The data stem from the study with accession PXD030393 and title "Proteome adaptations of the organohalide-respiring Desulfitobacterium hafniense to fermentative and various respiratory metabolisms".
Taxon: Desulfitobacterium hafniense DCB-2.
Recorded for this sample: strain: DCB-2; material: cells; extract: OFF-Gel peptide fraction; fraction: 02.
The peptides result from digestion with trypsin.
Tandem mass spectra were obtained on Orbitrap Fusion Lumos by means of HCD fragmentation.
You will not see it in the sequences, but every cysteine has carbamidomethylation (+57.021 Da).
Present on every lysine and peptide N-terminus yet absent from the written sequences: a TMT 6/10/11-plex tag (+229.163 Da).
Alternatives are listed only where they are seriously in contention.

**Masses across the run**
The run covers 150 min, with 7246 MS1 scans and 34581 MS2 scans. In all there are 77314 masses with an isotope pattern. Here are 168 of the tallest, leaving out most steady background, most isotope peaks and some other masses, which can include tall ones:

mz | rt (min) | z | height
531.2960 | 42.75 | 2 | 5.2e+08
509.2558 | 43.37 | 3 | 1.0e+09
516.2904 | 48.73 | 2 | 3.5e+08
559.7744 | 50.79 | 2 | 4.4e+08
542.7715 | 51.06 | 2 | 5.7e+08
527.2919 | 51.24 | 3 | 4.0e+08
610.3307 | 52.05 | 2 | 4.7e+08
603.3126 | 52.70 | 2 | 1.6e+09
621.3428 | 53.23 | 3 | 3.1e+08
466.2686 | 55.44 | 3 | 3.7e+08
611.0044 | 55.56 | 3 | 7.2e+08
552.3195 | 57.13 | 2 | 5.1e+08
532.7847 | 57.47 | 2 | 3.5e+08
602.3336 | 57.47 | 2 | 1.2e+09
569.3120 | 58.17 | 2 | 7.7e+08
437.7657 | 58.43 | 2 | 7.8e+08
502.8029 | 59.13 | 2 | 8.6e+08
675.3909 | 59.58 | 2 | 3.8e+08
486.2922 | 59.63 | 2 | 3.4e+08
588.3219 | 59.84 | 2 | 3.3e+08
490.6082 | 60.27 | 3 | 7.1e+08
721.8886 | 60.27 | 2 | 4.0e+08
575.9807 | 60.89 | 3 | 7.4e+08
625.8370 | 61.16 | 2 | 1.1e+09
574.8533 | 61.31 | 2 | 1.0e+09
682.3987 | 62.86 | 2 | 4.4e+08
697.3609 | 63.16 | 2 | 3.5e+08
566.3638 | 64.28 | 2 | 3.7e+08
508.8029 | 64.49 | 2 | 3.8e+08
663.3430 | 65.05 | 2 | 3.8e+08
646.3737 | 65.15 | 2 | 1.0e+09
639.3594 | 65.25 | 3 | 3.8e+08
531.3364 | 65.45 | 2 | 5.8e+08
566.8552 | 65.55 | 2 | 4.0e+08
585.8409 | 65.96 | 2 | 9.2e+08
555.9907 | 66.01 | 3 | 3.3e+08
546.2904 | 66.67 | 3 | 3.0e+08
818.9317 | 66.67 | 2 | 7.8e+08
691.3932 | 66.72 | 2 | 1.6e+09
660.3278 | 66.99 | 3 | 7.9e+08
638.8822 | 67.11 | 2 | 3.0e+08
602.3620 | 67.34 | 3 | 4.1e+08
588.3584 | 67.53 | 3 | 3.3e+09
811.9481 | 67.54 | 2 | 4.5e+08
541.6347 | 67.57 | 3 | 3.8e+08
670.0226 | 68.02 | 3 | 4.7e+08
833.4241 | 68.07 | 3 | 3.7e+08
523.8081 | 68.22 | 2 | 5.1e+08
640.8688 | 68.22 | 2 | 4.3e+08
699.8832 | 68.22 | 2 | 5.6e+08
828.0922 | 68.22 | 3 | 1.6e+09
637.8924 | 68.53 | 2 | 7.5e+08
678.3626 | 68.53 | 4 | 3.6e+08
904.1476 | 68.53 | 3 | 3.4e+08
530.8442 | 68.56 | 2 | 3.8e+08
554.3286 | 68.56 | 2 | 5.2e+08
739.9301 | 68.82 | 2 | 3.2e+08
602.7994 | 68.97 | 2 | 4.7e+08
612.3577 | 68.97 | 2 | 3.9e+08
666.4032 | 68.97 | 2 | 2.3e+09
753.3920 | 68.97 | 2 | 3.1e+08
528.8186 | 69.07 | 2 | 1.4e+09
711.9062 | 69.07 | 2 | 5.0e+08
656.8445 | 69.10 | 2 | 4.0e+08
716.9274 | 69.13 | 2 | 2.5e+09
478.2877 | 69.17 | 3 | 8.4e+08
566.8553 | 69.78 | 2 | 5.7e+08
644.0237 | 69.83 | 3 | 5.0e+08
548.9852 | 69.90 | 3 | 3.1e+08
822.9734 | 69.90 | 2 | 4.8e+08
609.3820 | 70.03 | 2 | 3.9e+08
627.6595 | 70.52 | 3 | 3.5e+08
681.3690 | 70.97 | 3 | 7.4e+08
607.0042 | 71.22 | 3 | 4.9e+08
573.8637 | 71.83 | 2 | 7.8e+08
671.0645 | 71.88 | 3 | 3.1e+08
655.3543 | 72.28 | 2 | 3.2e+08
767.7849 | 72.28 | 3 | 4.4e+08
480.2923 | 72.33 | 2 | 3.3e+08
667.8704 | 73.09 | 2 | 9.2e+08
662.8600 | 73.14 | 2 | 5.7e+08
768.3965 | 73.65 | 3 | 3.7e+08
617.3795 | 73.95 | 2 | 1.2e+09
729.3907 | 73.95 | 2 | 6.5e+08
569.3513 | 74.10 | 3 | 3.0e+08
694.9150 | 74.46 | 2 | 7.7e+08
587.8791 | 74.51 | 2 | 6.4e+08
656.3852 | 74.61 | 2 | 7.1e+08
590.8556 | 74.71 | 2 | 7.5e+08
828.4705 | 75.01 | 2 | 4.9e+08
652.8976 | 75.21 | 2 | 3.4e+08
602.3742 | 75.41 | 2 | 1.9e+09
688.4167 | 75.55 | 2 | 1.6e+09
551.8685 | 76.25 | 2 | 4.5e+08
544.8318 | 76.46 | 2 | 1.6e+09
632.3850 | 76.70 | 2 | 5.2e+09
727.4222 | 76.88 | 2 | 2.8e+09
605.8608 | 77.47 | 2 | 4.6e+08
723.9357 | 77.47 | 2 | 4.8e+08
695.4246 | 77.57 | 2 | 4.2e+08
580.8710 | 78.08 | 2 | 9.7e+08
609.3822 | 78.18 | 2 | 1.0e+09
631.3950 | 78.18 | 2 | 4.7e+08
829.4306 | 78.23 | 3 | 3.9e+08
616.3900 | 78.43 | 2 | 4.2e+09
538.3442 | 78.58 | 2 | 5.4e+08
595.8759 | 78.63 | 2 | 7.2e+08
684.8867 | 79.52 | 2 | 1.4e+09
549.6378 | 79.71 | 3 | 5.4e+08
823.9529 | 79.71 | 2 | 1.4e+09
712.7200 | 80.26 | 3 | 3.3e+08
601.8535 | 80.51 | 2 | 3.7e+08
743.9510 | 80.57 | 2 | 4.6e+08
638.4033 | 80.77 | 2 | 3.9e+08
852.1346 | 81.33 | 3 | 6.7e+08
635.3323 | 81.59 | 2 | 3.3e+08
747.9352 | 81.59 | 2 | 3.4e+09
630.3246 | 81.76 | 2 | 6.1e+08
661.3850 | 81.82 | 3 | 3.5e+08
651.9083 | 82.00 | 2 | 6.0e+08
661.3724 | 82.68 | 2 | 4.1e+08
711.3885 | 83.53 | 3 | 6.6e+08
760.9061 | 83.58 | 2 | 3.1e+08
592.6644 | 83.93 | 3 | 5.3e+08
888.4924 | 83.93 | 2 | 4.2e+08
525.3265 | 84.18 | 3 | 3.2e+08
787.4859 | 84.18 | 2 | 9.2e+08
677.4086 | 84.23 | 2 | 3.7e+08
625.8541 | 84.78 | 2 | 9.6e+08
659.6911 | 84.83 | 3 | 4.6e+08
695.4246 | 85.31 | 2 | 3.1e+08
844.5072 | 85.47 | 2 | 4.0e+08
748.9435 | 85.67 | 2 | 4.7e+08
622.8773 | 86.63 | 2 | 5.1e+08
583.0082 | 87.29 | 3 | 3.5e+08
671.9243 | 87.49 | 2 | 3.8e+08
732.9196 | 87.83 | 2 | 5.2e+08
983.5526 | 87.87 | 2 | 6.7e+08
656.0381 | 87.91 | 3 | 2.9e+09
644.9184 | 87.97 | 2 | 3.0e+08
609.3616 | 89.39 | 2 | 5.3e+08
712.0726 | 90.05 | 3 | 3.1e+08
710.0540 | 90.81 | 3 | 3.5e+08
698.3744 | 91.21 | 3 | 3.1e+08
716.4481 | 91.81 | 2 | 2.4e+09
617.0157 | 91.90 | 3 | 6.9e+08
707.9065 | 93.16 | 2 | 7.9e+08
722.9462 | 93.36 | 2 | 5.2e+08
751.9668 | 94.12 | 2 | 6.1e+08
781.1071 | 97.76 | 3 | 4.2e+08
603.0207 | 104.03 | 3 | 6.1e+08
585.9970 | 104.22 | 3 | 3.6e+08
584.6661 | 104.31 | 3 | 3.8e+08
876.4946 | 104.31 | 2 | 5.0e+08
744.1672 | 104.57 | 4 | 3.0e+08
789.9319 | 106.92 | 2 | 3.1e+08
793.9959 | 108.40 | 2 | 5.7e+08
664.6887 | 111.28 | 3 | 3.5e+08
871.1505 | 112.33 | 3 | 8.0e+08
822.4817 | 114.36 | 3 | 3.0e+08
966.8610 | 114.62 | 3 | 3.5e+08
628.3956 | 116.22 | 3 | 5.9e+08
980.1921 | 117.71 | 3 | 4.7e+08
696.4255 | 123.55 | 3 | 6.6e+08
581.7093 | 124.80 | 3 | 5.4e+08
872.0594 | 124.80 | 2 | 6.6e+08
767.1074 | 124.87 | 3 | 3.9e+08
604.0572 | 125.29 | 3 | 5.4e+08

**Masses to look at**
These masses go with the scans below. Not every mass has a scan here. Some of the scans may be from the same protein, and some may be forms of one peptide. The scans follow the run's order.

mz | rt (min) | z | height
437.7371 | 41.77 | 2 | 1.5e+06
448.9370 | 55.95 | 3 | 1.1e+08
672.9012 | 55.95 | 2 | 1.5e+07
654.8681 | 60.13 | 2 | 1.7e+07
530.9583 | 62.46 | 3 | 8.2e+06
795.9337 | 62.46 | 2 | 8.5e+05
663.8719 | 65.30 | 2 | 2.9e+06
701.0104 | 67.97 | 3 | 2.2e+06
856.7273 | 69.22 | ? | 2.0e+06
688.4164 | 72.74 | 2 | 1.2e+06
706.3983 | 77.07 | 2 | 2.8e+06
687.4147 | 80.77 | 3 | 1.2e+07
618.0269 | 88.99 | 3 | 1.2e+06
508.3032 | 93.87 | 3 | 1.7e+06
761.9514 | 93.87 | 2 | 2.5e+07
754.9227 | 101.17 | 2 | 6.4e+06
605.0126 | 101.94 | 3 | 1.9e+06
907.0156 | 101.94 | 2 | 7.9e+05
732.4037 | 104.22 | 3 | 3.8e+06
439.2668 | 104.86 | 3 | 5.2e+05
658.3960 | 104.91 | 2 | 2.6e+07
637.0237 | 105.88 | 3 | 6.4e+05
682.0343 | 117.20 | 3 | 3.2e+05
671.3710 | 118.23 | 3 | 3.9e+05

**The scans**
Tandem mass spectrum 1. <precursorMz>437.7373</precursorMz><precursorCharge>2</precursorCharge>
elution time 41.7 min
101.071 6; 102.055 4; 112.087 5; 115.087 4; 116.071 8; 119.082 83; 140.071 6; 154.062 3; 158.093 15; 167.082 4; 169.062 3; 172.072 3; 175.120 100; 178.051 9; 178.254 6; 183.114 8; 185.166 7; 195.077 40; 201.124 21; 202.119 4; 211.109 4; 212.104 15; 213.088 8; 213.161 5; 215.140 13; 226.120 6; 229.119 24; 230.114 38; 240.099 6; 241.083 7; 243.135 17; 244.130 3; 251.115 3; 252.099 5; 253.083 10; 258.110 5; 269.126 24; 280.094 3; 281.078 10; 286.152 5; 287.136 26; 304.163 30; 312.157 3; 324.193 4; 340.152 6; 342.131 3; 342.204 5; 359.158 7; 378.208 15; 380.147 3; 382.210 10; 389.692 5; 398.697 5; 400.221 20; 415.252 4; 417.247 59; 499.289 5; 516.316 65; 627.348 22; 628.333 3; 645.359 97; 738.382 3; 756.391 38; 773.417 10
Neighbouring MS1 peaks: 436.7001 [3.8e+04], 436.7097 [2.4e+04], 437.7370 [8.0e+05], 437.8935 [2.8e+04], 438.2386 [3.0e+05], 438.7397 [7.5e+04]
Peak annotations: none
Hits: unassigned

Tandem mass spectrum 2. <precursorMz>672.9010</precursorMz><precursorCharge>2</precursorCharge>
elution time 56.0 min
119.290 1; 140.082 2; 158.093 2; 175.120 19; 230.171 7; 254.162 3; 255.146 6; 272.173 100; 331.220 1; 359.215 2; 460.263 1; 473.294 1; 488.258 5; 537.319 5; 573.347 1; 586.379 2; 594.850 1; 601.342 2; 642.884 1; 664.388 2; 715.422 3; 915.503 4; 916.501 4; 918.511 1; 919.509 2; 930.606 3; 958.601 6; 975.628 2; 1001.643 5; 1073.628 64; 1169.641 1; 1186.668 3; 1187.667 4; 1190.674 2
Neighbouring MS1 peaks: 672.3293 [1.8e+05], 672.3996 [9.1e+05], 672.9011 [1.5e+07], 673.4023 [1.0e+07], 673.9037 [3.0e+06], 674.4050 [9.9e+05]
Peak annotations: y2 = 272.173 | b5 = 1073.628 | y1 = 175.120 | whole tag = 230.171 | y2-NH3 = 255.146 | b4 = 958.601 | b5++ = 537.319 | b2 = 488.258 | y2-H2O = 254.162 | internal-ELKD = 715.422 | a4 = 930.606 | b3 = 601.342 | internal-LKD = 586.379 | b1 = 359.215 | y1-NH3 = 158.093 | precursor-NH3++ = 664.388 | a2 = 460.263 | internal-KD = 473.294 | a3 = 573.347 | a1 = 331.220
Hits:
- EELKDPR (confidence 99%)

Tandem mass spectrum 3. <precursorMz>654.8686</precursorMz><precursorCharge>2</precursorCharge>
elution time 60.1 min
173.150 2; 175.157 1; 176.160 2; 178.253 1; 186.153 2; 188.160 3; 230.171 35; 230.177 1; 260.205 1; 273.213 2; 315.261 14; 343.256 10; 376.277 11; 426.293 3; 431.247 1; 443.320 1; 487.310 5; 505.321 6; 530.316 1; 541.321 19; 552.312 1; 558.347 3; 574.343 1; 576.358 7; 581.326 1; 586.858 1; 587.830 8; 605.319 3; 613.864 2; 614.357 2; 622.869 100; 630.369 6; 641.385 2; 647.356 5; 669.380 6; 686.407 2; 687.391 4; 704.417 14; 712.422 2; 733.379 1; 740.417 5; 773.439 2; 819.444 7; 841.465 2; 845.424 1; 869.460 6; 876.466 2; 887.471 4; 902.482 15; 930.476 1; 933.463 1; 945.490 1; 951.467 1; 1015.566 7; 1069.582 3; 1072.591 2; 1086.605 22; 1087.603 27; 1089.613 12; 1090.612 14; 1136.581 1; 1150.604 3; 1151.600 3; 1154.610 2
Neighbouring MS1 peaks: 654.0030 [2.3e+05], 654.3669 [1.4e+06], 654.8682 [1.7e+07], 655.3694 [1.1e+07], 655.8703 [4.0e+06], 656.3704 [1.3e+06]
Peak annotations: precursor-CH4SO++ = 622.869 | whole tag = 230.171 | b3-CH4SO = 541.321 | y6-CH4SO = 902.482 | a1 = 315.261 | y4 = 704.417 | y1 = 376.277 | b1 = 343.256 | y5 = 819.444 | y3 = 576.358 | b6-CH4SO = 869.460 | b4-CH4SO = 669.380 | y2 = 505.321 | b5-CH4SO = 740.417 | y2-H2O = 487.310 | y4-NH3 = 687.391 | y3-H2O = 558.347 | b2-CH4SO = 426.293 | b3 = 605.319 | y4-H2O = 686.407 | b6 = 933.463 | b4 = 733.379
Hits:
- LM[Oxidation]DQAEK (confidence 99%)

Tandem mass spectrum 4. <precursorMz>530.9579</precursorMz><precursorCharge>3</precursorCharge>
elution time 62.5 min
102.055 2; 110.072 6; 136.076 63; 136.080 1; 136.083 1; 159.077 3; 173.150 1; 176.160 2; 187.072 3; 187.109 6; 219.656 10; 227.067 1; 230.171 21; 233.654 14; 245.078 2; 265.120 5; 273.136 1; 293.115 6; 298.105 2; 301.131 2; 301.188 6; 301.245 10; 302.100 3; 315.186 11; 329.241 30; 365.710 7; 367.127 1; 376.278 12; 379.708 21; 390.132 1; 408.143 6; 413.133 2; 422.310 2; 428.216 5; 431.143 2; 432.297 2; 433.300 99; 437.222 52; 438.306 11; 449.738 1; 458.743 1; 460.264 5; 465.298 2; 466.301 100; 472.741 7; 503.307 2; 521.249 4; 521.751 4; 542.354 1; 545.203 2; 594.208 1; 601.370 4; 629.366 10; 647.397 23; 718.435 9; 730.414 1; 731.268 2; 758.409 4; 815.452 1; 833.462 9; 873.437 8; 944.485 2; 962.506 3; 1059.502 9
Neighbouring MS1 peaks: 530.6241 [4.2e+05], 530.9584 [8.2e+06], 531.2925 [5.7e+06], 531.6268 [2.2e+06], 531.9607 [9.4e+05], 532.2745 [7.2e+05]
Peak annotations: b2 = 466.301 | y2 = 433.300 | Imm-Y = 136.076 | b5++ = 437.222 | b1 = 329.241 | y4 = 647.397 | whole tag = 230.171 | b4++ = 379.708 | b2++ = 233.654 | y1 = 376.278 | a2 = 438.306 | b3++ = 315.186 | a1 = 301.245 | b3 = 629.366 | y5 = 718.435 | y6 = 833.462 | b7 = 1059.502 | b5 = 873.437 | b6++ = 472.741 | internal-YED = 408.143 | Imm-H = 110.072 | internal-YE = 293.115 | internal-YE-CO = 265.120 | b5-H2O++ = 428.216 | b7-H2O++ isotope = 521.751 | b4 = 758.409 | b7-H2O++ = 521.249 | a3 = 601.370 | internal-DA = 187.072 | internal-DAD = 302.100 | y7 = 962.506 | internal-DA-CO = 159.077 | internal-ED = 245.078 | internal-HYED = 545.203 | internal-HY = 301.131 | Imm-E = 102.055 | internal-EDAD = 431.143 | internal-HY-CO = 273.136 | a4 = 730.414 | internal-ED-H2O = 227.067 | y6-H2O = 815.452 | internal-YED-H2O = 390.132
Hits:
- VHYEDADVGK (confidence 99%)

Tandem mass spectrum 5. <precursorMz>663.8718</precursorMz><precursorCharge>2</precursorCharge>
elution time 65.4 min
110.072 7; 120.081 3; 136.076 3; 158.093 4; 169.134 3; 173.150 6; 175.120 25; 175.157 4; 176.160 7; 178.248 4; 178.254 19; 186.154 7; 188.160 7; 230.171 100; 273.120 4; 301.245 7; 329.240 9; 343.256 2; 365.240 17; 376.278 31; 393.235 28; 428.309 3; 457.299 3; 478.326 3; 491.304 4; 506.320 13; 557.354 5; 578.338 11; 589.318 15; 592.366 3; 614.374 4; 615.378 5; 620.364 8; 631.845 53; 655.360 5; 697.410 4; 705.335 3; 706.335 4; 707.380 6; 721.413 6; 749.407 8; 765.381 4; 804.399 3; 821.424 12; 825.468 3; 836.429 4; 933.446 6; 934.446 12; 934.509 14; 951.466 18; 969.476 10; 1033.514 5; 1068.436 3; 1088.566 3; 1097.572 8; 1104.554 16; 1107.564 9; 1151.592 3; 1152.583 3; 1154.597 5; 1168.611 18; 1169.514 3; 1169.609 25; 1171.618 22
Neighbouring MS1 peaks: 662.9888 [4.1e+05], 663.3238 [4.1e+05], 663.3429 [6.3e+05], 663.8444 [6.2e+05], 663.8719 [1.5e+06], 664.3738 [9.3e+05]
Peak annotations: whole tag = 230.171 | y1 = 376.278 | b1 = 393.235 | b6 = 951.466 | a1 = 365.240 | y6 = 934.509 | b2 = 506.320 | b6-NH3 = 934.446 | y5 = 821.424 | y3 = 578.338 | b3 = 620.364 | b4 = 749.407 | a4 = 721.413 | y4 = 707.380 | precursor-NH3++ = 655.360 | y2 = 491.304 | a2 = 478.326 | Imm-Y = 136.076 | y5-NH3 = 804.399 | a3 = 592.366
Hits:
- YLNESDK (confidence 99%)

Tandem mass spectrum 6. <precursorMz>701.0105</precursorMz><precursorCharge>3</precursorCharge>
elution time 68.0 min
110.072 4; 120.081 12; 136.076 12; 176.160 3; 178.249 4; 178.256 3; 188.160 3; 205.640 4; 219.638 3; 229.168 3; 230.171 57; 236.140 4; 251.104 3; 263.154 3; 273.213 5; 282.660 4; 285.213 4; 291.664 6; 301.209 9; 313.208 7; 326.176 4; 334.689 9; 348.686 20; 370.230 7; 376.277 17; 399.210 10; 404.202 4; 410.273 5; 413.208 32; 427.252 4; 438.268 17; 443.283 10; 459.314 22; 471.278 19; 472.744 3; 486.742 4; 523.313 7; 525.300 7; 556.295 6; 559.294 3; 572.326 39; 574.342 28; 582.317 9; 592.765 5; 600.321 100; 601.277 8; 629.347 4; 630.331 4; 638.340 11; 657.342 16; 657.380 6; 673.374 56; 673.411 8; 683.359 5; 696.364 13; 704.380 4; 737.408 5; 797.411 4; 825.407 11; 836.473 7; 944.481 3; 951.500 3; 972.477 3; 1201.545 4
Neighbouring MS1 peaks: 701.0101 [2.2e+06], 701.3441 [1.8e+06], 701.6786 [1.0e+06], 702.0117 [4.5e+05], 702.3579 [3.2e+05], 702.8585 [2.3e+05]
Peak annotations: whole tag = 230.171 | b6++ = 413.208 | y3-CH4SO = 574.342 | y2-CH4SO = 459.314 | b5++ = 348.686 | b2 = 438.268 | y1 = 376.277 | b5 = 696.364 | Imm-Y = 136.076 | Imm-F = 120.081 | y3 = 638.340 | b6 = 825.407 | b1 = 301.209 | b4 = 582.317 | y4-CH4SO = 673.411 | b9++ = 601.277 | y2 = 523.313 | y5-CH4SO = 836.473 | b3 = 525.300 | b4++ = 291.664 | a2 = 410.273 | b9-NH3++ = 592.765 | a1 = 273.213 | y4 = 737.408 | b4-H2O++ = 282.660 | b9 = 1201.545 | a6 = 797.411 | b7++ = 486.742 | Imm-H = 110.072 | b6-H2O++ = 404.202 | b3++ = 263.154 | b2++ = 219.638 | y6-CH4SO = 951.500 | b7 = 972.477 | a7 = 944.481
Hits:
- AHSGNEFNDYVDM[Oxidation]K (confidence 99%)

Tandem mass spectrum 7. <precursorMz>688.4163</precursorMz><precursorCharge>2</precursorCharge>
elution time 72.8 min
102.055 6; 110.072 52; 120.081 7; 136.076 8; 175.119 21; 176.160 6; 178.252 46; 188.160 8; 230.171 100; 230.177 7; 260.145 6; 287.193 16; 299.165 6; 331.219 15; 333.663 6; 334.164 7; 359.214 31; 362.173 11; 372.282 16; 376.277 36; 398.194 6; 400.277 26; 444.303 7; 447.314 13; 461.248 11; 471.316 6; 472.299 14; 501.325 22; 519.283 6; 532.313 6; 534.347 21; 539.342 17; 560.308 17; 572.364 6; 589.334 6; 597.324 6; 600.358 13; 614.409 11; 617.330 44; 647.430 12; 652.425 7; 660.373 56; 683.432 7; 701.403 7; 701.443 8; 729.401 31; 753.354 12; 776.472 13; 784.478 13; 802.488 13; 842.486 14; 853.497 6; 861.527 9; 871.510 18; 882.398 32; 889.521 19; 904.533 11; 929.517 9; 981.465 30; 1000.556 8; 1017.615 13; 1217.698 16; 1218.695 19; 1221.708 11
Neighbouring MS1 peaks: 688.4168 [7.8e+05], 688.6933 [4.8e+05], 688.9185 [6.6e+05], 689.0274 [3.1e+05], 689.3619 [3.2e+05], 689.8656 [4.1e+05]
Peak annotations: whole tag = 230.171 | y1 = 376.277 | b1 = 359.214 | b4 = 729.401 | y3 = 534.347 | a1 = 331.219 | b5 = 842.486 | b2 = 472.299 | b3 = 600.358 | y5 = 776.472 | y2 = 447.314 | y7 = 1017.615 | y4 = 647.430 | y6 = 904.533 | b6 = 929.517 | b7 = 1000.556 | a4 = 701.403 | a2 = 444.303 | Imm-E = 102.055 | a3 = 572.364
Hits:
- EIQEISAK (confidence 99%)

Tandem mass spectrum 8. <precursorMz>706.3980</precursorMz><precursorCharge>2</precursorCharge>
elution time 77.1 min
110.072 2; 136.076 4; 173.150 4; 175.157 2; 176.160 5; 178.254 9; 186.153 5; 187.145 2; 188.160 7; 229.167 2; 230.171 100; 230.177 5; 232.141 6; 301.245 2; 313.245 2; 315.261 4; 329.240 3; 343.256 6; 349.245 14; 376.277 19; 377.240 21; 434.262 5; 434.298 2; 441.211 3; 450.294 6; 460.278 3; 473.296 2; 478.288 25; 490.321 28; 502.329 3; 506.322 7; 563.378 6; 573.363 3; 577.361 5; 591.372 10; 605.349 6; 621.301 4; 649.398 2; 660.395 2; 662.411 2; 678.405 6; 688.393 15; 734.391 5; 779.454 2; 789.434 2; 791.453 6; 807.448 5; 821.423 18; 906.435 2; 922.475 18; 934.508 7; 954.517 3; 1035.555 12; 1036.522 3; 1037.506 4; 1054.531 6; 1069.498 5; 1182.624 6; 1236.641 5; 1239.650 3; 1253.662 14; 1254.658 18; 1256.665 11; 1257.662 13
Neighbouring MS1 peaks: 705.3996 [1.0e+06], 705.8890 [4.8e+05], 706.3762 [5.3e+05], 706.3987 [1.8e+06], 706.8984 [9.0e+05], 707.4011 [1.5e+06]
Peak annotations: whole tag = 230.171 | y2 = 490.321 | b2 = 478.288 | b1 = 377.240 | y1 = 376.277 | y5 = 821.423 | b6 = 922.475 | a1 = 349.245 | y7 = 1035.555 | b3 = 591.372 | y6 = 934.508 | a3 = 563.378 | y3 = 605.349 | a2 = 450.294 | b4 = 678.405 | y4 = 734.391 | b5 = 807.448 | b7 = 1036.522 | b3-H2O = 573.363 | b2-H2O = 460.278 | b4-H2O = 660.395 | y2-NH3 = 473.296 | b5-H2O = 789.434 | a5 = 779.454
Hits:
- FTISEDNK (confidence 99%)
Probably co-isolated: IYVGEYPEGR/2 at m/z 706.38, with y2 = 232.141 | b2 = 506.322 | y5 = 621.301 | b4 = 662.411 | b5 = 791.453 | y8 = 906.435 | b6 = 954.517 | y9 = 1069.498

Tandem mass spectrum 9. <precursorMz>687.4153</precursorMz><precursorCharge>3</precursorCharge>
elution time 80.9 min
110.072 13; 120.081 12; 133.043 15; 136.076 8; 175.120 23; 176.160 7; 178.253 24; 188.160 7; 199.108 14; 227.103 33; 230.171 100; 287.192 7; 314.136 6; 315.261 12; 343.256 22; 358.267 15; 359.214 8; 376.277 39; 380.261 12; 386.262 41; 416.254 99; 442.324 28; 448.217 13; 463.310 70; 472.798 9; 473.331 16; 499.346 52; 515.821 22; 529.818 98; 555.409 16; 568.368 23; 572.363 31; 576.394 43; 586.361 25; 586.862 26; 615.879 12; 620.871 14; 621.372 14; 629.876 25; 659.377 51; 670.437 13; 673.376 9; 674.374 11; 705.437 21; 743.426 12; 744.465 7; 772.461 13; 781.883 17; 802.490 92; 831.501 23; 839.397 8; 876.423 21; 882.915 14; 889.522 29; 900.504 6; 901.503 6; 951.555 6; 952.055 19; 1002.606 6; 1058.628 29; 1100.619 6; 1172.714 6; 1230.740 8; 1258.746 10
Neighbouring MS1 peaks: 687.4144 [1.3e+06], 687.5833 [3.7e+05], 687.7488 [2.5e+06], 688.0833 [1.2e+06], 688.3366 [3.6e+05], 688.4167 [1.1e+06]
Peak annotations: whole tag = 230.171 | b3++ = 416.254 | b5++ = 529.818 | y5 = 802.490 | y2 = 463.310 | y3 = 576.394 | y1 = 376.277 | internal-PE = 227.103 | b5 = 1058.628 | y6 = 889.522 | b6++ isotope = 586.862 | b6++ = 586.361 | b7++ = 629.876 | b3 = 831.501 | y4 = 705.437 | y1-H2O = 358.267 | b7-H2O++ isotope = 621.372 | internal-PE-CO = 199.108 | b7-H2O++ = 620.871 | b7 = 1258.746 | b4++ = 472.798 | b1 = 359.214 | y7 = 1002.606 | internal-SPE = 314.136
Hits:
- EKDINLSPEISK (confidence 99%)

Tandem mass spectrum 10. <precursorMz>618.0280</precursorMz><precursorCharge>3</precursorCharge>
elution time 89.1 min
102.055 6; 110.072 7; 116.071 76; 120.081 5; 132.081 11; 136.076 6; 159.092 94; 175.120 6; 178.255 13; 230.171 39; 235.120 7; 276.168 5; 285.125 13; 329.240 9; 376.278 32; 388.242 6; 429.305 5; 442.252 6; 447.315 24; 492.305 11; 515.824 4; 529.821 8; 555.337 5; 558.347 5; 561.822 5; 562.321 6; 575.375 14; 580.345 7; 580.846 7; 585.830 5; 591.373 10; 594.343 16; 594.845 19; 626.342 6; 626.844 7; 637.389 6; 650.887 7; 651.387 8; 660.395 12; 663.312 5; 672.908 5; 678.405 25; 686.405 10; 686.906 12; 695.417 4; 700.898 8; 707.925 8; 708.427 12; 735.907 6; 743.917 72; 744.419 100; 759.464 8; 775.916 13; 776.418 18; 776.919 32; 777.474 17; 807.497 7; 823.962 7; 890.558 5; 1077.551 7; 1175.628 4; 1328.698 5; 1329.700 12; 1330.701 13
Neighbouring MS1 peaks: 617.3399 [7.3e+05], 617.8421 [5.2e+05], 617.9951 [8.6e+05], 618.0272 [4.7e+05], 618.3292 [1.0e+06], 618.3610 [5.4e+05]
Peak annotations: whole tag = 230.171 | y1 = 376.278 | b4 = 678.405 | y2 = 447.315 | b5 = 777.474 | y3 = 575.375 | b4-H2O = 660.395 | b2 = 492.305 | b3 = 591.373 | y4-NH3 = 686.405 | b1 = 329.240 | b5-H2O = 759.464 | Imm-Y = 136.076 | b6 = 890.558 | y3-NH3 = 558.347 | y2-H2O = 429.305
Hits:
- VYVSVLGDSQQAK (confidence 99%)

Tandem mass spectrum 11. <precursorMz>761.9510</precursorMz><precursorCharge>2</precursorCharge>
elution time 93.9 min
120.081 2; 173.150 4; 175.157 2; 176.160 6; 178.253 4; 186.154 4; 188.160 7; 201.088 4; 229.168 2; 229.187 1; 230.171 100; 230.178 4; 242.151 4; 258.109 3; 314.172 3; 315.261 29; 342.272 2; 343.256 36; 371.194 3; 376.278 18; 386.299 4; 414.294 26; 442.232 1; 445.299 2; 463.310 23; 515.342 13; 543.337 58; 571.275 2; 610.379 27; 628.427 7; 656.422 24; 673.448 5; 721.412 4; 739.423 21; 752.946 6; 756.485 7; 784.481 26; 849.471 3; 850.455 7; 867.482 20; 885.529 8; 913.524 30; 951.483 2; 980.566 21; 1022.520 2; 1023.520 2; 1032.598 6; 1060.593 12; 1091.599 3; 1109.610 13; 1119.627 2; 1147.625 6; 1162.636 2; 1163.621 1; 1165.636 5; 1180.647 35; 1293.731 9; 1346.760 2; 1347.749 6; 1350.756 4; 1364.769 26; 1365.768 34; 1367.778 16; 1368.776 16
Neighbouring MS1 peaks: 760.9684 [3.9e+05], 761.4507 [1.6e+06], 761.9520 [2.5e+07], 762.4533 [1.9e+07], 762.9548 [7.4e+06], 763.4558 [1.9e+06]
Peak annotations: whole tag = 230.171 | b3 = 543.337 | b1 = 343.256 | y8 = 1180.647 | b6 = 913.524 | a1 = 315.261 | y3 = 610.379 | b2 = 414.294 | b5 = 784.481 | b4 = 656.422 | y2 = 463.310 | y4 = 739.423 | y6 = 980.566 | y5 = 867.482 | y1 = 376.278 | a3 = 515.342 | y7 = 1109.610 | b7 = 1060.593 | a6 = 885.529 | y5-NH3 = 850.455 | a5 = 756.485 | a4 = 628.427 | a7 = 1032.598 | precursor-H2O++ = 752.946 | b8 = 1147.625 | a2 = 386.299 | y4-H2O = 721.412 | internal-LQ = 242.151 | internal-AE = 201.088 | y5-H2O = 849.471 | internal-ELQ = 371.194 | y7-H2O = 1091.599 | internal-QE = 258.109 | internal-AEL = 314.172 | Imm-F = 120.081 | y8-H2O = 1162.636 | a8 = 1119.627 | y2-H2O = 445.299 | internal-AELQ = 442.232 | y8-NH3 = 1163.621
Hits:
- IAELQEFSK (confidence 99%)

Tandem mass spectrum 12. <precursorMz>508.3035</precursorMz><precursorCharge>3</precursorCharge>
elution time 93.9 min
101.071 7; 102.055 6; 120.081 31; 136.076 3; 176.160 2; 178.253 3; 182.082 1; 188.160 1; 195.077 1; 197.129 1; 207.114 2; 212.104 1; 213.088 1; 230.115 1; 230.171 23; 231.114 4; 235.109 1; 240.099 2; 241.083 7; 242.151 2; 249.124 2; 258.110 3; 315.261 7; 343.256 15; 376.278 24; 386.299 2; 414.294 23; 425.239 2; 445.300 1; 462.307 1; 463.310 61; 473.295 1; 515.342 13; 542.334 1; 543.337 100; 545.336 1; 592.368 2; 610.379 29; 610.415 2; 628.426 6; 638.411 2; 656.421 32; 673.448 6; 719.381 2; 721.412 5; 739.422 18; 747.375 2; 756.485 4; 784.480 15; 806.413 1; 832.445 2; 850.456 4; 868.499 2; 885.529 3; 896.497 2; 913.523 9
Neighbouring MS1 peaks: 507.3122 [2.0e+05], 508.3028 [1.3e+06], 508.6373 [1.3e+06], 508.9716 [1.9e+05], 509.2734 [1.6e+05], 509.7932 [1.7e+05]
The same neutral mass as scan 11, in a different charge state and at about the same time. Shared peaks include that scan's b3, b4, b5, b6, y1, y2, y3 and y4.
Peak annotations: b3 = 543.337 | y2 = 463.310 | b4 = 656.421 | Imm-F = 120.081 | y3 = 610.379 | y1 = 376.278 | b2 = 414.294 | whole tag = 230.171 | y4 = 739.422 | b5 = 784.480 | b1 = 343.256 | a3 = 515.342 | b6 = 913.523 | Imm-Q = 101.071 | a1 = 315.261 | a4 = 628.426 | Imm-E = 102.055 | y4-H2O = 721.412 | a5 = 756.485 | y5-NH3 = 850.456 | internal-QE = 258.110 | a6 = 885.529 | internal-LQ = 242.151 | b4-H2O = 638.411 | internal-QE-H2O = 240.099 | internal-FS-CO = 207.114 | y3-H2O = 592.368 | b6-NH3 = 896.497 | a2 = 386.299 | y5-H2O++ = 425.239 | y2-H2O = 445.300 | internal-QE-CO = 230.115 | internal-FS = 235.109
Hits:
- IAELQEFSK (confidence 99%)

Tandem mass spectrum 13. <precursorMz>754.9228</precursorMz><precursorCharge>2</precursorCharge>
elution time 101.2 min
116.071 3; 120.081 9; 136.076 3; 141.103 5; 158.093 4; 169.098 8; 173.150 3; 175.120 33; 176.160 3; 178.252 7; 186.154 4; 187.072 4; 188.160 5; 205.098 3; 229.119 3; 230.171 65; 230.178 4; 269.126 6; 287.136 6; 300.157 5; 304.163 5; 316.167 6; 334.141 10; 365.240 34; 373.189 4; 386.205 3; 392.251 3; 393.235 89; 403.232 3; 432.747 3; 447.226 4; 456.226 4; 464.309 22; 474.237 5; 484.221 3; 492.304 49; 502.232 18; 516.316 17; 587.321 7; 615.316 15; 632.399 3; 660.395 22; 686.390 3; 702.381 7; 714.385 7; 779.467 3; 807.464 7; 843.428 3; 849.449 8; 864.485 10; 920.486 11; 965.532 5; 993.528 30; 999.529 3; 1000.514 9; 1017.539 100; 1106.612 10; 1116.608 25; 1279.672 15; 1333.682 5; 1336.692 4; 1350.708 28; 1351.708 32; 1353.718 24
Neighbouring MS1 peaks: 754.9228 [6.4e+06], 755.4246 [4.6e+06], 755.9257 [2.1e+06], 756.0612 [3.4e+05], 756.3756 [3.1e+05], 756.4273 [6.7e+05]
Peak annotations: y9 = 1017.539 | b1 = 393.235 | whole tag = 230.171 | b2 = 492.304 | a1 = 365.240 | y1 = 175.120 | b7 = 993.528 | y10 = 1116.608 | b4 = 660.395 | a2 = 464.309 | internal-PAFGE = 502.232 | y4 = 516.316 | internal-PAFGEL = 615.316 | y8 = 920.486 | b8 = 1106.612 | b6 = 864.485 | internal-FGE = 334.141 | Imm-F = 120.081 | y9-NH3 = 1000.514 | internal-PA = 169.098 | y7 = 849.449 | y6 = 702.381 | b5 = 807.464 | y2-NH3 = 287.136 | internal-PAF = 316.167 | a7 = 965.532 | y2 = 304.163 | internal-GEL = 300.157 | internal-PA-CO = 141.103 | internal-FGEL = 447.226 | y1-NH3 = 158.093 | internal-PAFG = 373.189 | internal-GE = 187.072 | y3 = 403.232 | y3-NH3 = 386.205 | internal-FG = 205.098 | a4 = 632.399 | a5 = 779.467 | internal-VE = 229.119 | Imm-Y = 136.076 | y9-H2O = 999.529
Hits:
- YVPAFGELVER (confidence 99%)

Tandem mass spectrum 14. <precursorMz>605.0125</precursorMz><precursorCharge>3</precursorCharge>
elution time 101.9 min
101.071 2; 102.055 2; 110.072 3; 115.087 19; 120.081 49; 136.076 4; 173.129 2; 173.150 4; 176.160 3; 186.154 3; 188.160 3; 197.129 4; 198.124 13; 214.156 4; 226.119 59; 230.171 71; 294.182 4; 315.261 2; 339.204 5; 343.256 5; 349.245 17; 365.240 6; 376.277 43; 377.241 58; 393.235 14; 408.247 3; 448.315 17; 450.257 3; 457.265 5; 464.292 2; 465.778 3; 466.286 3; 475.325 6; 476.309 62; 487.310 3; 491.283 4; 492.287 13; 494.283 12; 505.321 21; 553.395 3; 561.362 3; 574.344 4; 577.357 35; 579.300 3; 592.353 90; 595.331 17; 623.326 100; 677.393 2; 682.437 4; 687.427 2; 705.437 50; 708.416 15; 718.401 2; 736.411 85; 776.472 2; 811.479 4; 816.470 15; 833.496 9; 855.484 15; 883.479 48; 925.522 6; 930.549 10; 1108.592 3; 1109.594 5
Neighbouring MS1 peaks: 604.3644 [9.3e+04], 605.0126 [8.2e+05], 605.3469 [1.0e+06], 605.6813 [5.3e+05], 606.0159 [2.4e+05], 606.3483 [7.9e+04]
Peak annotations: b3 = 623.326 | y3 = 592.353 | b4 = 736.411 | whole tag = 230.171 | internal-PQ = 226.119 | y4 = 705.437 | Imm-F = 120.081 | b5 = 883.479 | y1 = 376.277 | y2 = 505.321 | a3 = 595.331 | a4 = 708.416 | a5 = 855.484 | y5-NH3 = 816.470 | b1 = 393.235 | internal-PQ-CO = 198.124 | b2 = 494.283 | y6 = 930.549 | y5 = 833.496 | a1 = 365.240 | internal-PQI = 339.204 | y6-NH3++ = 457.265 | Imm-Y = 136.076 | y3-H2O = 574.344 | y6++ = 465.778 | y2-H2O = 487.310 | b7 = 1108.592 | a2 = 466.286 | y5-H2O++ = 408.247 | y4-H2O = 687.427 | Imm-E = 102.055 | b4-H2O = 718.401 | Imm-Q = 101.071
Hits:
- YTELFPQISEK (confidence 99%)

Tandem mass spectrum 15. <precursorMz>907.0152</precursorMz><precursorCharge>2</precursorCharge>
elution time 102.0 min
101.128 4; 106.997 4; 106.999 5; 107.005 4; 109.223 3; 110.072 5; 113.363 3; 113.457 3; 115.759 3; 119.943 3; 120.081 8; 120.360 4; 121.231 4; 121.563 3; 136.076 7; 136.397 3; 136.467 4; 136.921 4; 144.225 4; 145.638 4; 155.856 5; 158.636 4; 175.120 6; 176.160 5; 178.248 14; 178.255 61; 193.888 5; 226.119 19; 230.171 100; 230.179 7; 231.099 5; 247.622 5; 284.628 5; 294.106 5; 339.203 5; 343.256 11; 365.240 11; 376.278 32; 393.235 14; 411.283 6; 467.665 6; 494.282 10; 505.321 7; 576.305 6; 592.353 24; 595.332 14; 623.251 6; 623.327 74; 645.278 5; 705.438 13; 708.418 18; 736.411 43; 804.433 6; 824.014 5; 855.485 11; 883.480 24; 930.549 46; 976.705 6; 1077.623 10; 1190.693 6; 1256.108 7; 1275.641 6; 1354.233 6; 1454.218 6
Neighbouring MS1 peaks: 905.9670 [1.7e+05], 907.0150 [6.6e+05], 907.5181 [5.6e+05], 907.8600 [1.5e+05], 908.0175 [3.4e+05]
Same neutral mass as scan 14, at another charge and at about the same time. Shared peaks include that scan's b3, b4, b5, y1, y2, y3, y4 and y6.
Peak annotations: whole tag = 230.171 | b3 = 623.327 | y6 = 930.549 | b4 = 736.411 | y1 = 376.278 | y3 = 592.353 | b5 = 883.480 | internal-PQ = 226.119 | a4 = 708.418 | a3 = 595.332 | b1 = 393.235 | y4 = 705.438 | a5 = 855.485 | a1 = 365.240 | b2 = 494.282 | y7 = 1077.623 | Imm-F = 120.081 | Imm-Y = 136.076 | y2 = 505.321 | internal-TE = 231.099 | internal-PQI = 339.203
Hits:
- YTELFPQISEK (confidence 99%)

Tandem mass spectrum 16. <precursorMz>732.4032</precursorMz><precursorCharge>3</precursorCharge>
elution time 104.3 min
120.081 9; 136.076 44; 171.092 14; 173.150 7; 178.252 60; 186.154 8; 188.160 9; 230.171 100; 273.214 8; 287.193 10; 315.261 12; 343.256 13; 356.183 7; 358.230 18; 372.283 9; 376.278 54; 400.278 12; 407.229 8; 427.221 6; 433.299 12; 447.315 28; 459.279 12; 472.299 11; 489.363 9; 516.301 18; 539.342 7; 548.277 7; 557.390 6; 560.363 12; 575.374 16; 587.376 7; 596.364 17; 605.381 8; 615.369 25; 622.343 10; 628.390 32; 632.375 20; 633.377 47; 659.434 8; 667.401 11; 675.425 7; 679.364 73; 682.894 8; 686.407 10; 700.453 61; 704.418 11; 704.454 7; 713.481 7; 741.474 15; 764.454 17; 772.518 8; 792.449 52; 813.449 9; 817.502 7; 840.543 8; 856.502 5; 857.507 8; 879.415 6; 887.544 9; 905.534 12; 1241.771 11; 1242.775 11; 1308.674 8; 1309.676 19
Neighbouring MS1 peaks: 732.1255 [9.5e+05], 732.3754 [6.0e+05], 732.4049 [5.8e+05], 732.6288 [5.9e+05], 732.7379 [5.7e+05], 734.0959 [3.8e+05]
Peak annotations: none
Hits: no reliable match

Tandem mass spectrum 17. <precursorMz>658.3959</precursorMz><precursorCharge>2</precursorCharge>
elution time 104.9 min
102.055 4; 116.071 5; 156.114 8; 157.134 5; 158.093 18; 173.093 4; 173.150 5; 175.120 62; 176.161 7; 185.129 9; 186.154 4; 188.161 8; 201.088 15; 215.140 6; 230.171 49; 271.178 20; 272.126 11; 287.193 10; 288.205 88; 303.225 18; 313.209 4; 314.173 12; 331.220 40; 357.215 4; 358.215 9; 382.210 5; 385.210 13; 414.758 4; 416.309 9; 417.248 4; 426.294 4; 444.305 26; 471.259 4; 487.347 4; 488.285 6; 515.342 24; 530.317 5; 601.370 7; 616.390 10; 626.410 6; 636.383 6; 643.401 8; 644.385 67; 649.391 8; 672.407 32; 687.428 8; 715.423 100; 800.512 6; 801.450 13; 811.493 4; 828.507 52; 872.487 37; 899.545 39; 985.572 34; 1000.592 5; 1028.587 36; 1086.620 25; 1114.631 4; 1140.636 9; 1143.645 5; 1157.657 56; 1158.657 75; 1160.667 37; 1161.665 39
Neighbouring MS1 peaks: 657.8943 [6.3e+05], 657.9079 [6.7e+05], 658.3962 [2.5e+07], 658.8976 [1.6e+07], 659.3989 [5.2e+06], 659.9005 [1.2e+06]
Peak annotations: b5 = 715.423 | y2 = 288.205 | b4 = 644.385 | y1 = 175.120 | b6 = 828.507 | whole tag = 230.171 | b1 = 331.220 | b7 = 899.545 | y8 = 872.487 | b8 = 1028.587 | y9 = 985.572 | y6 = 672.407 | b2 = 444.305 | b3 = 515.342 | y2-NH3 = 271.178 | a1 = 303.225 | y1-NH3 = 158.093 | internal-AE = 201.088 | internal-IAEA = 385.210 | y7 = 801.450 | internal-IAE = 314.173 | internal-AEA = 272.126 | a4 = 616.390 | a2 = 416.309 | internal-IA = 185.129 | precursor-H2O++ = 649.391 | a5 = 687.428 | y5 = 601.370 | y4 = 488.285 | a6 = 800.512 | a8 = 1000.592 | internal-IA-CO = 157.134 | y4-NH3 = 471.259 | y3 = 417.248 | b2-H2O = 426.294 | internal-AE-CO = 173.093 | Imm-E = 102.055 | a3 = 487.347
Hits:
- TIAEALAELR (confidence 99%)

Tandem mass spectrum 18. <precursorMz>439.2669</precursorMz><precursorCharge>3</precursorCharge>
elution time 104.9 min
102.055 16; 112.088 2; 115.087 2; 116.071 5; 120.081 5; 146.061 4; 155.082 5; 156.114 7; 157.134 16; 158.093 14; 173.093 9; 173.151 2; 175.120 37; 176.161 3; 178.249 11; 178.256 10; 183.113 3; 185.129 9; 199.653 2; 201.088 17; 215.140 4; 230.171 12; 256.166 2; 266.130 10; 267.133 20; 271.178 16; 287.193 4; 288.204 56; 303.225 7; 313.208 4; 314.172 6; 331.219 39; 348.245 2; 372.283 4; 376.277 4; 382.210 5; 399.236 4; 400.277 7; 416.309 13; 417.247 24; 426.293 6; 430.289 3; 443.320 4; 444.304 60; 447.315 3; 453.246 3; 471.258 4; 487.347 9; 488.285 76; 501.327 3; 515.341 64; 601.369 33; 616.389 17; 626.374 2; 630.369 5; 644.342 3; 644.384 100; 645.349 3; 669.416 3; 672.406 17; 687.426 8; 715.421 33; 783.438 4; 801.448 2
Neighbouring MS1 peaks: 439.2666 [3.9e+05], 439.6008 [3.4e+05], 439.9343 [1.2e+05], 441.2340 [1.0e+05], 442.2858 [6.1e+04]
Same neutral mass as scan 17, at another charge and at about the same time. Shared peaks include scan 17's b5, y1, y2, y3, y4, y5, y6 and y7.
Peak annotations: b4 = 644.384 | y4 = 488.285 | b3 = 515.341 | b2 = 444.304 | y2 = 288.204 | b1 = 331.219 | y1 = 175.120 | y5 = 601.369 | b5 = 715.421 | y3 = 417.247 | a4 = 616.389 | y6 = 672.406 | internal-AE = 201.088 | y2-NH3 = 271.178 | Imm-E = 102.055 | internal-IA-CO = 157.134 | y1-NH3 = 158.093 | a2 = 416.309 | whole tag = 230.171 | internal-AE-CO = 173.093 | a3 = 487.347 | internal-IA = 185.129 | a5 = 687.426 | a1 = 303.225 | b2-H2O = 426.293 | internal-IAE = 314.172 | y4-NH3 = 471.258 | y7-H2O = 783.438 | y3-H2O = 399.236 | internal-ALA = 256.166 | y7 = 801.448 | Imm-R-NH3 = 112.088 | b4-H2O = 626.374
Hits:
- TIAEALAELR (confidence 99%)

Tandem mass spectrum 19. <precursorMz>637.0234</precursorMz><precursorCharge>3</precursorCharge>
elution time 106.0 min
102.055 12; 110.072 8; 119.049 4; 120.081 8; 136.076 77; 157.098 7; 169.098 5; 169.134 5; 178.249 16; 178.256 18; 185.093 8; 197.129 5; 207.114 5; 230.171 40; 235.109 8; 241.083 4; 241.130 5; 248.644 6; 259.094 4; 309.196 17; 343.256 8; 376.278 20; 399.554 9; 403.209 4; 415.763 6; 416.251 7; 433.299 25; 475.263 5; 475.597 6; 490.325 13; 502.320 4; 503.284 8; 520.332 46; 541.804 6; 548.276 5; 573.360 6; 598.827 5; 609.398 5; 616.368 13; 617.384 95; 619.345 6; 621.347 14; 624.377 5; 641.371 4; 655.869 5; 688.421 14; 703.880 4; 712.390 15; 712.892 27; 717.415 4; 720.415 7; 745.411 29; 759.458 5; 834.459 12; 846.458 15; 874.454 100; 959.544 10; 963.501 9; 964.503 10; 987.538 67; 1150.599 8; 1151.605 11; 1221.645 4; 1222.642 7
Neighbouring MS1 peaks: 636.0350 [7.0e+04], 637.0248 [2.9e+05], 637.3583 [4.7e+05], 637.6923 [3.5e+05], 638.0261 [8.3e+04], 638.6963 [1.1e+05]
Peak annotations: b5 = 874.454 | y4 = 617.384 | Imm-Y = 136.076 | b6 = 987.538 | y3 = 520.332 | whole tag = 230.171 | b4 = 745.411 | y2 = 433.299 | y1 = 376.278 | y4++ = 309.196 | a5 = 846.458 | y5 = 688.421 | b3 = 616.368 | Imm-E = 102.055 | b7 isotope = 1151.605 | a6 = 959.544 | internal-PS = 185.093 | b2 = 503.284 | internal-YA = 235.109 | b7 = 1150.599 | internal-PS-CO = 157.098 | b1 = 416.251 | y6 = 759.458 | internal-YA-CO = 207.114 | internal-AP = 169.098 | a4 = 717.415 | internal-EE-H2O = 241.083 | internal-EE = 259.094 | y3-H2O = 502.320 | b8 = 1221.645
Hits:
- WSLEELYAAPSGK (confidence 99%)

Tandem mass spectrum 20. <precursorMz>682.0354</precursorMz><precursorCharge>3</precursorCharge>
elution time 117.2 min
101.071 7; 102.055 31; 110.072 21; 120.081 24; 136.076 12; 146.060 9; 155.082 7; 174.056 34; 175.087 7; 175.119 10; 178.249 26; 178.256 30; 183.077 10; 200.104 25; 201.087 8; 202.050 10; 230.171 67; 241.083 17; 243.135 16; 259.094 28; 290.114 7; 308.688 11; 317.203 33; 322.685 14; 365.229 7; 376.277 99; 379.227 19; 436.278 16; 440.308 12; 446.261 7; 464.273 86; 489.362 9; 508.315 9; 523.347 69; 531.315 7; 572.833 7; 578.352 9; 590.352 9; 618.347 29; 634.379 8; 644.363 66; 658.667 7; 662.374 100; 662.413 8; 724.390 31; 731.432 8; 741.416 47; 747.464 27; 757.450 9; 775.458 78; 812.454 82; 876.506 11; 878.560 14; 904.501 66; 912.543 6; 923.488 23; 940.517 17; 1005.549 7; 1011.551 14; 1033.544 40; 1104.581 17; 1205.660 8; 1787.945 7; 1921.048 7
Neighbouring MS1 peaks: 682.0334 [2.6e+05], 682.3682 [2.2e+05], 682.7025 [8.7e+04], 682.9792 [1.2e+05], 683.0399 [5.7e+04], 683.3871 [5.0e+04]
Peak annotations: b4 = 662.374 | y1 = 376.277 | b2 = 464.273 | y4 = 812.454 | b5 = 775.458 | y2 = 523.347 | whole tag = 230.171 | b4-H2O = 644.363 | b6 = 904.501 | y3 = 741.416 | b7 = 1033.544 | b1 = 317.203 | y3-NH3 = 724.390 | Imm-E = 102.055 | internal-EE = 259.094 | a5 = 747.464 | internal-AQ = 200.104 | Imm-F = 120.081 | y5-NH3 = 923.488 | internal-EE-H2O = 241.083 | b8 = 1104.581 | y5 = 940.517 | internal-LE = 243.135 | a2 = 436.278 | y6 = 1011.551 | a6 = 876.506 | internal-EA-H2O = 183.077 | b5-H2O = 757.450 | a4 = 634.379 | internal-EA = 201.087 | b2-H2O = 446.261 | a7 = 1005.549 | internal-AW[Dioxidation] = 290.114 | Imm-Q = 101.071
Hits:
- SFPTLEEAQAW[Dioxidation]FK (confidence 90%)

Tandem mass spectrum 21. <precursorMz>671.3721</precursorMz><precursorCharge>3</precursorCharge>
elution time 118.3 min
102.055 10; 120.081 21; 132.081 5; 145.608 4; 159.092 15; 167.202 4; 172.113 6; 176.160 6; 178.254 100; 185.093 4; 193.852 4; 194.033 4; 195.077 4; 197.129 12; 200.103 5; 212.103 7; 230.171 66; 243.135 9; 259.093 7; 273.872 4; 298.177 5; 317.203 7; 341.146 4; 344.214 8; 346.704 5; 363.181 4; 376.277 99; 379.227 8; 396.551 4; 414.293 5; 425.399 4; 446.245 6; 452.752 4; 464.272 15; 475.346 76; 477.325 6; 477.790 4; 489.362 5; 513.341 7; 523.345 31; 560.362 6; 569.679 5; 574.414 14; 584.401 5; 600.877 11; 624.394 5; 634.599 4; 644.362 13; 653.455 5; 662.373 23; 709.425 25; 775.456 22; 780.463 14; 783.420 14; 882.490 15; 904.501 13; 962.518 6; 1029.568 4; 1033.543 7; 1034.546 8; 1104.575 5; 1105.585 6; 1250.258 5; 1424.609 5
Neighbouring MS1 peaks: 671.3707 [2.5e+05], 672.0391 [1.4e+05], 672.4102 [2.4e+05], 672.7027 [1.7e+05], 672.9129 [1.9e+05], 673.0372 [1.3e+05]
Compared with scan 20, the neutral mass is about 31.99 Da lighter. The peaks in common include that scan's b2, b4, b5, b6, b7, b8, y1 and y2. Moved by the same mass: scan 20's y3 to 709.425, y4 to 780.463.
Peak annotations: y1 = 376.277 | whole tag = 230.171 | y2 = 523.345 | y3 = 709.425 | b4 = 662.373 | b5 = 775.456 | Imm-F = 120.081 | Imm-W = 159.092 | b2 = 464.272 | y4 = 780.463 | b4-H2O = 644.362 | b6 = 904.501 | Imm-E = 102.055 | b7 isotope = 1034.546 | b7 = 1033.543 | b1 = 317.203 | b8 isotope = 1105.585 | b8 = 1104.575 | y3-NH3++ = 346.704
Hits:
- SFPTLEEAQAWFK (confidence 99%)

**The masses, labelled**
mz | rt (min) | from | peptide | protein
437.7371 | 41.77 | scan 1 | unknown | -
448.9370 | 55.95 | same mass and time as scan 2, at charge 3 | EELKDPR | rbfA
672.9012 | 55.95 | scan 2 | EELKDPR | rbfA
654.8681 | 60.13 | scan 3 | LM[Oxidation]DQAEK | accA
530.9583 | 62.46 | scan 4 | VHYEDADVGK | Ribonuclease H (B8FYP4)
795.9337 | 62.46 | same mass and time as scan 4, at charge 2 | VHYEDADVGK | Ribonuclease H (B8FYP4)
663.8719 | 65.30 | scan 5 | YLNESDK | Uncharacterized protein (B8FV50)
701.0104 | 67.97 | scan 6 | AHSGNEFNDYVDM[Oxidation]K | Ribonuclease H (B8FYP4)
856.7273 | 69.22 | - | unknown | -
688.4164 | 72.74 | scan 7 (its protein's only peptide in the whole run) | EIQEISAK | Uncharacterized protein (B8G1E8) (rests on one peptide)
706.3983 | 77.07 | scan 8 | FTISEDNK | Pyruvate formate-lyase (B8G188)
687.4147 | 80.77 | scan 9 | EKDINLSPEISK | accA
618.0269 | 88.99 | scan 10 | VYVSVLGDSQQAK | rbfA
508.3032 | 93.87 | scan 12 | IAELQEFSK | accA
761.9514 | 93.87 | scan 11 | IAELQEFSK | accA
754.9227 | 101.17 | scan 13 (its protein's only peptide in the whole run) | YVPAFGELVER | Nucleotidyltransferase substrate binding protein, HI0074 family (B8G1P2) (rests on one peptide)
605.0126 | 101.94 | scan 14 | YTELFPQISEK | Uncharacterized protein (B8FV50)
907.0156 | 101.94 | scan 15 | YTELFPQISEK | Uncharacterized protein (B8FV50)
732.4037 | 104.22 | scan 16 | unknown | -
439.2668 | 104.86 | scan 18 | TIAEALAELR | accA
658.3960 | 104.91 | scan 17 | TIAEALAELR | accA
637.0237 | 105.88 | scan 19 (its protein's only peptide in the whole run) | WSLEELYAAPSGK | Uncharacterized protein (B8G2E7) (rests on one peptide)
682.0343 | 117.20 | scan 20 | SFPTLEEAQAW[Dioxidation]FK | Ribonuclease H (B8FYP4)
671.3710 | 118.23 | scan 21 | SFPTLEEAQAWFK | Ribonuclease H (B8FYP4)

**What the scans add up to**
- Scans 2 and 10: 2 peptides of Ribosome-binding factor A (rbfA, B8FR05). These scans cover residues 23-29 and 49-61 of its 125 residues.
- Scans 3, 9, 11, 12, 17 and 18: 4 peptides of Acetyl-coenzyme A carboxylase carboxyl transferase subunit alpha (accA, B8FTK8). These scans cover residues 18-38, 142-148 and 285-294 of its 319 residues.
- Scans 4, 6, 20 and 21: 3 peptides of Ribonuclease H (Dhaf_2944, B8FYP4). These scans cover residues 40-52, 99-108 and 184-197 of its 206 residues.
- Scans 5, 14 and 15: 2 peptides of Uncharacterized protein (Dhaf_0630, B8FV50). These scans cover residues 18-24 and 69-79 of its 339 residues.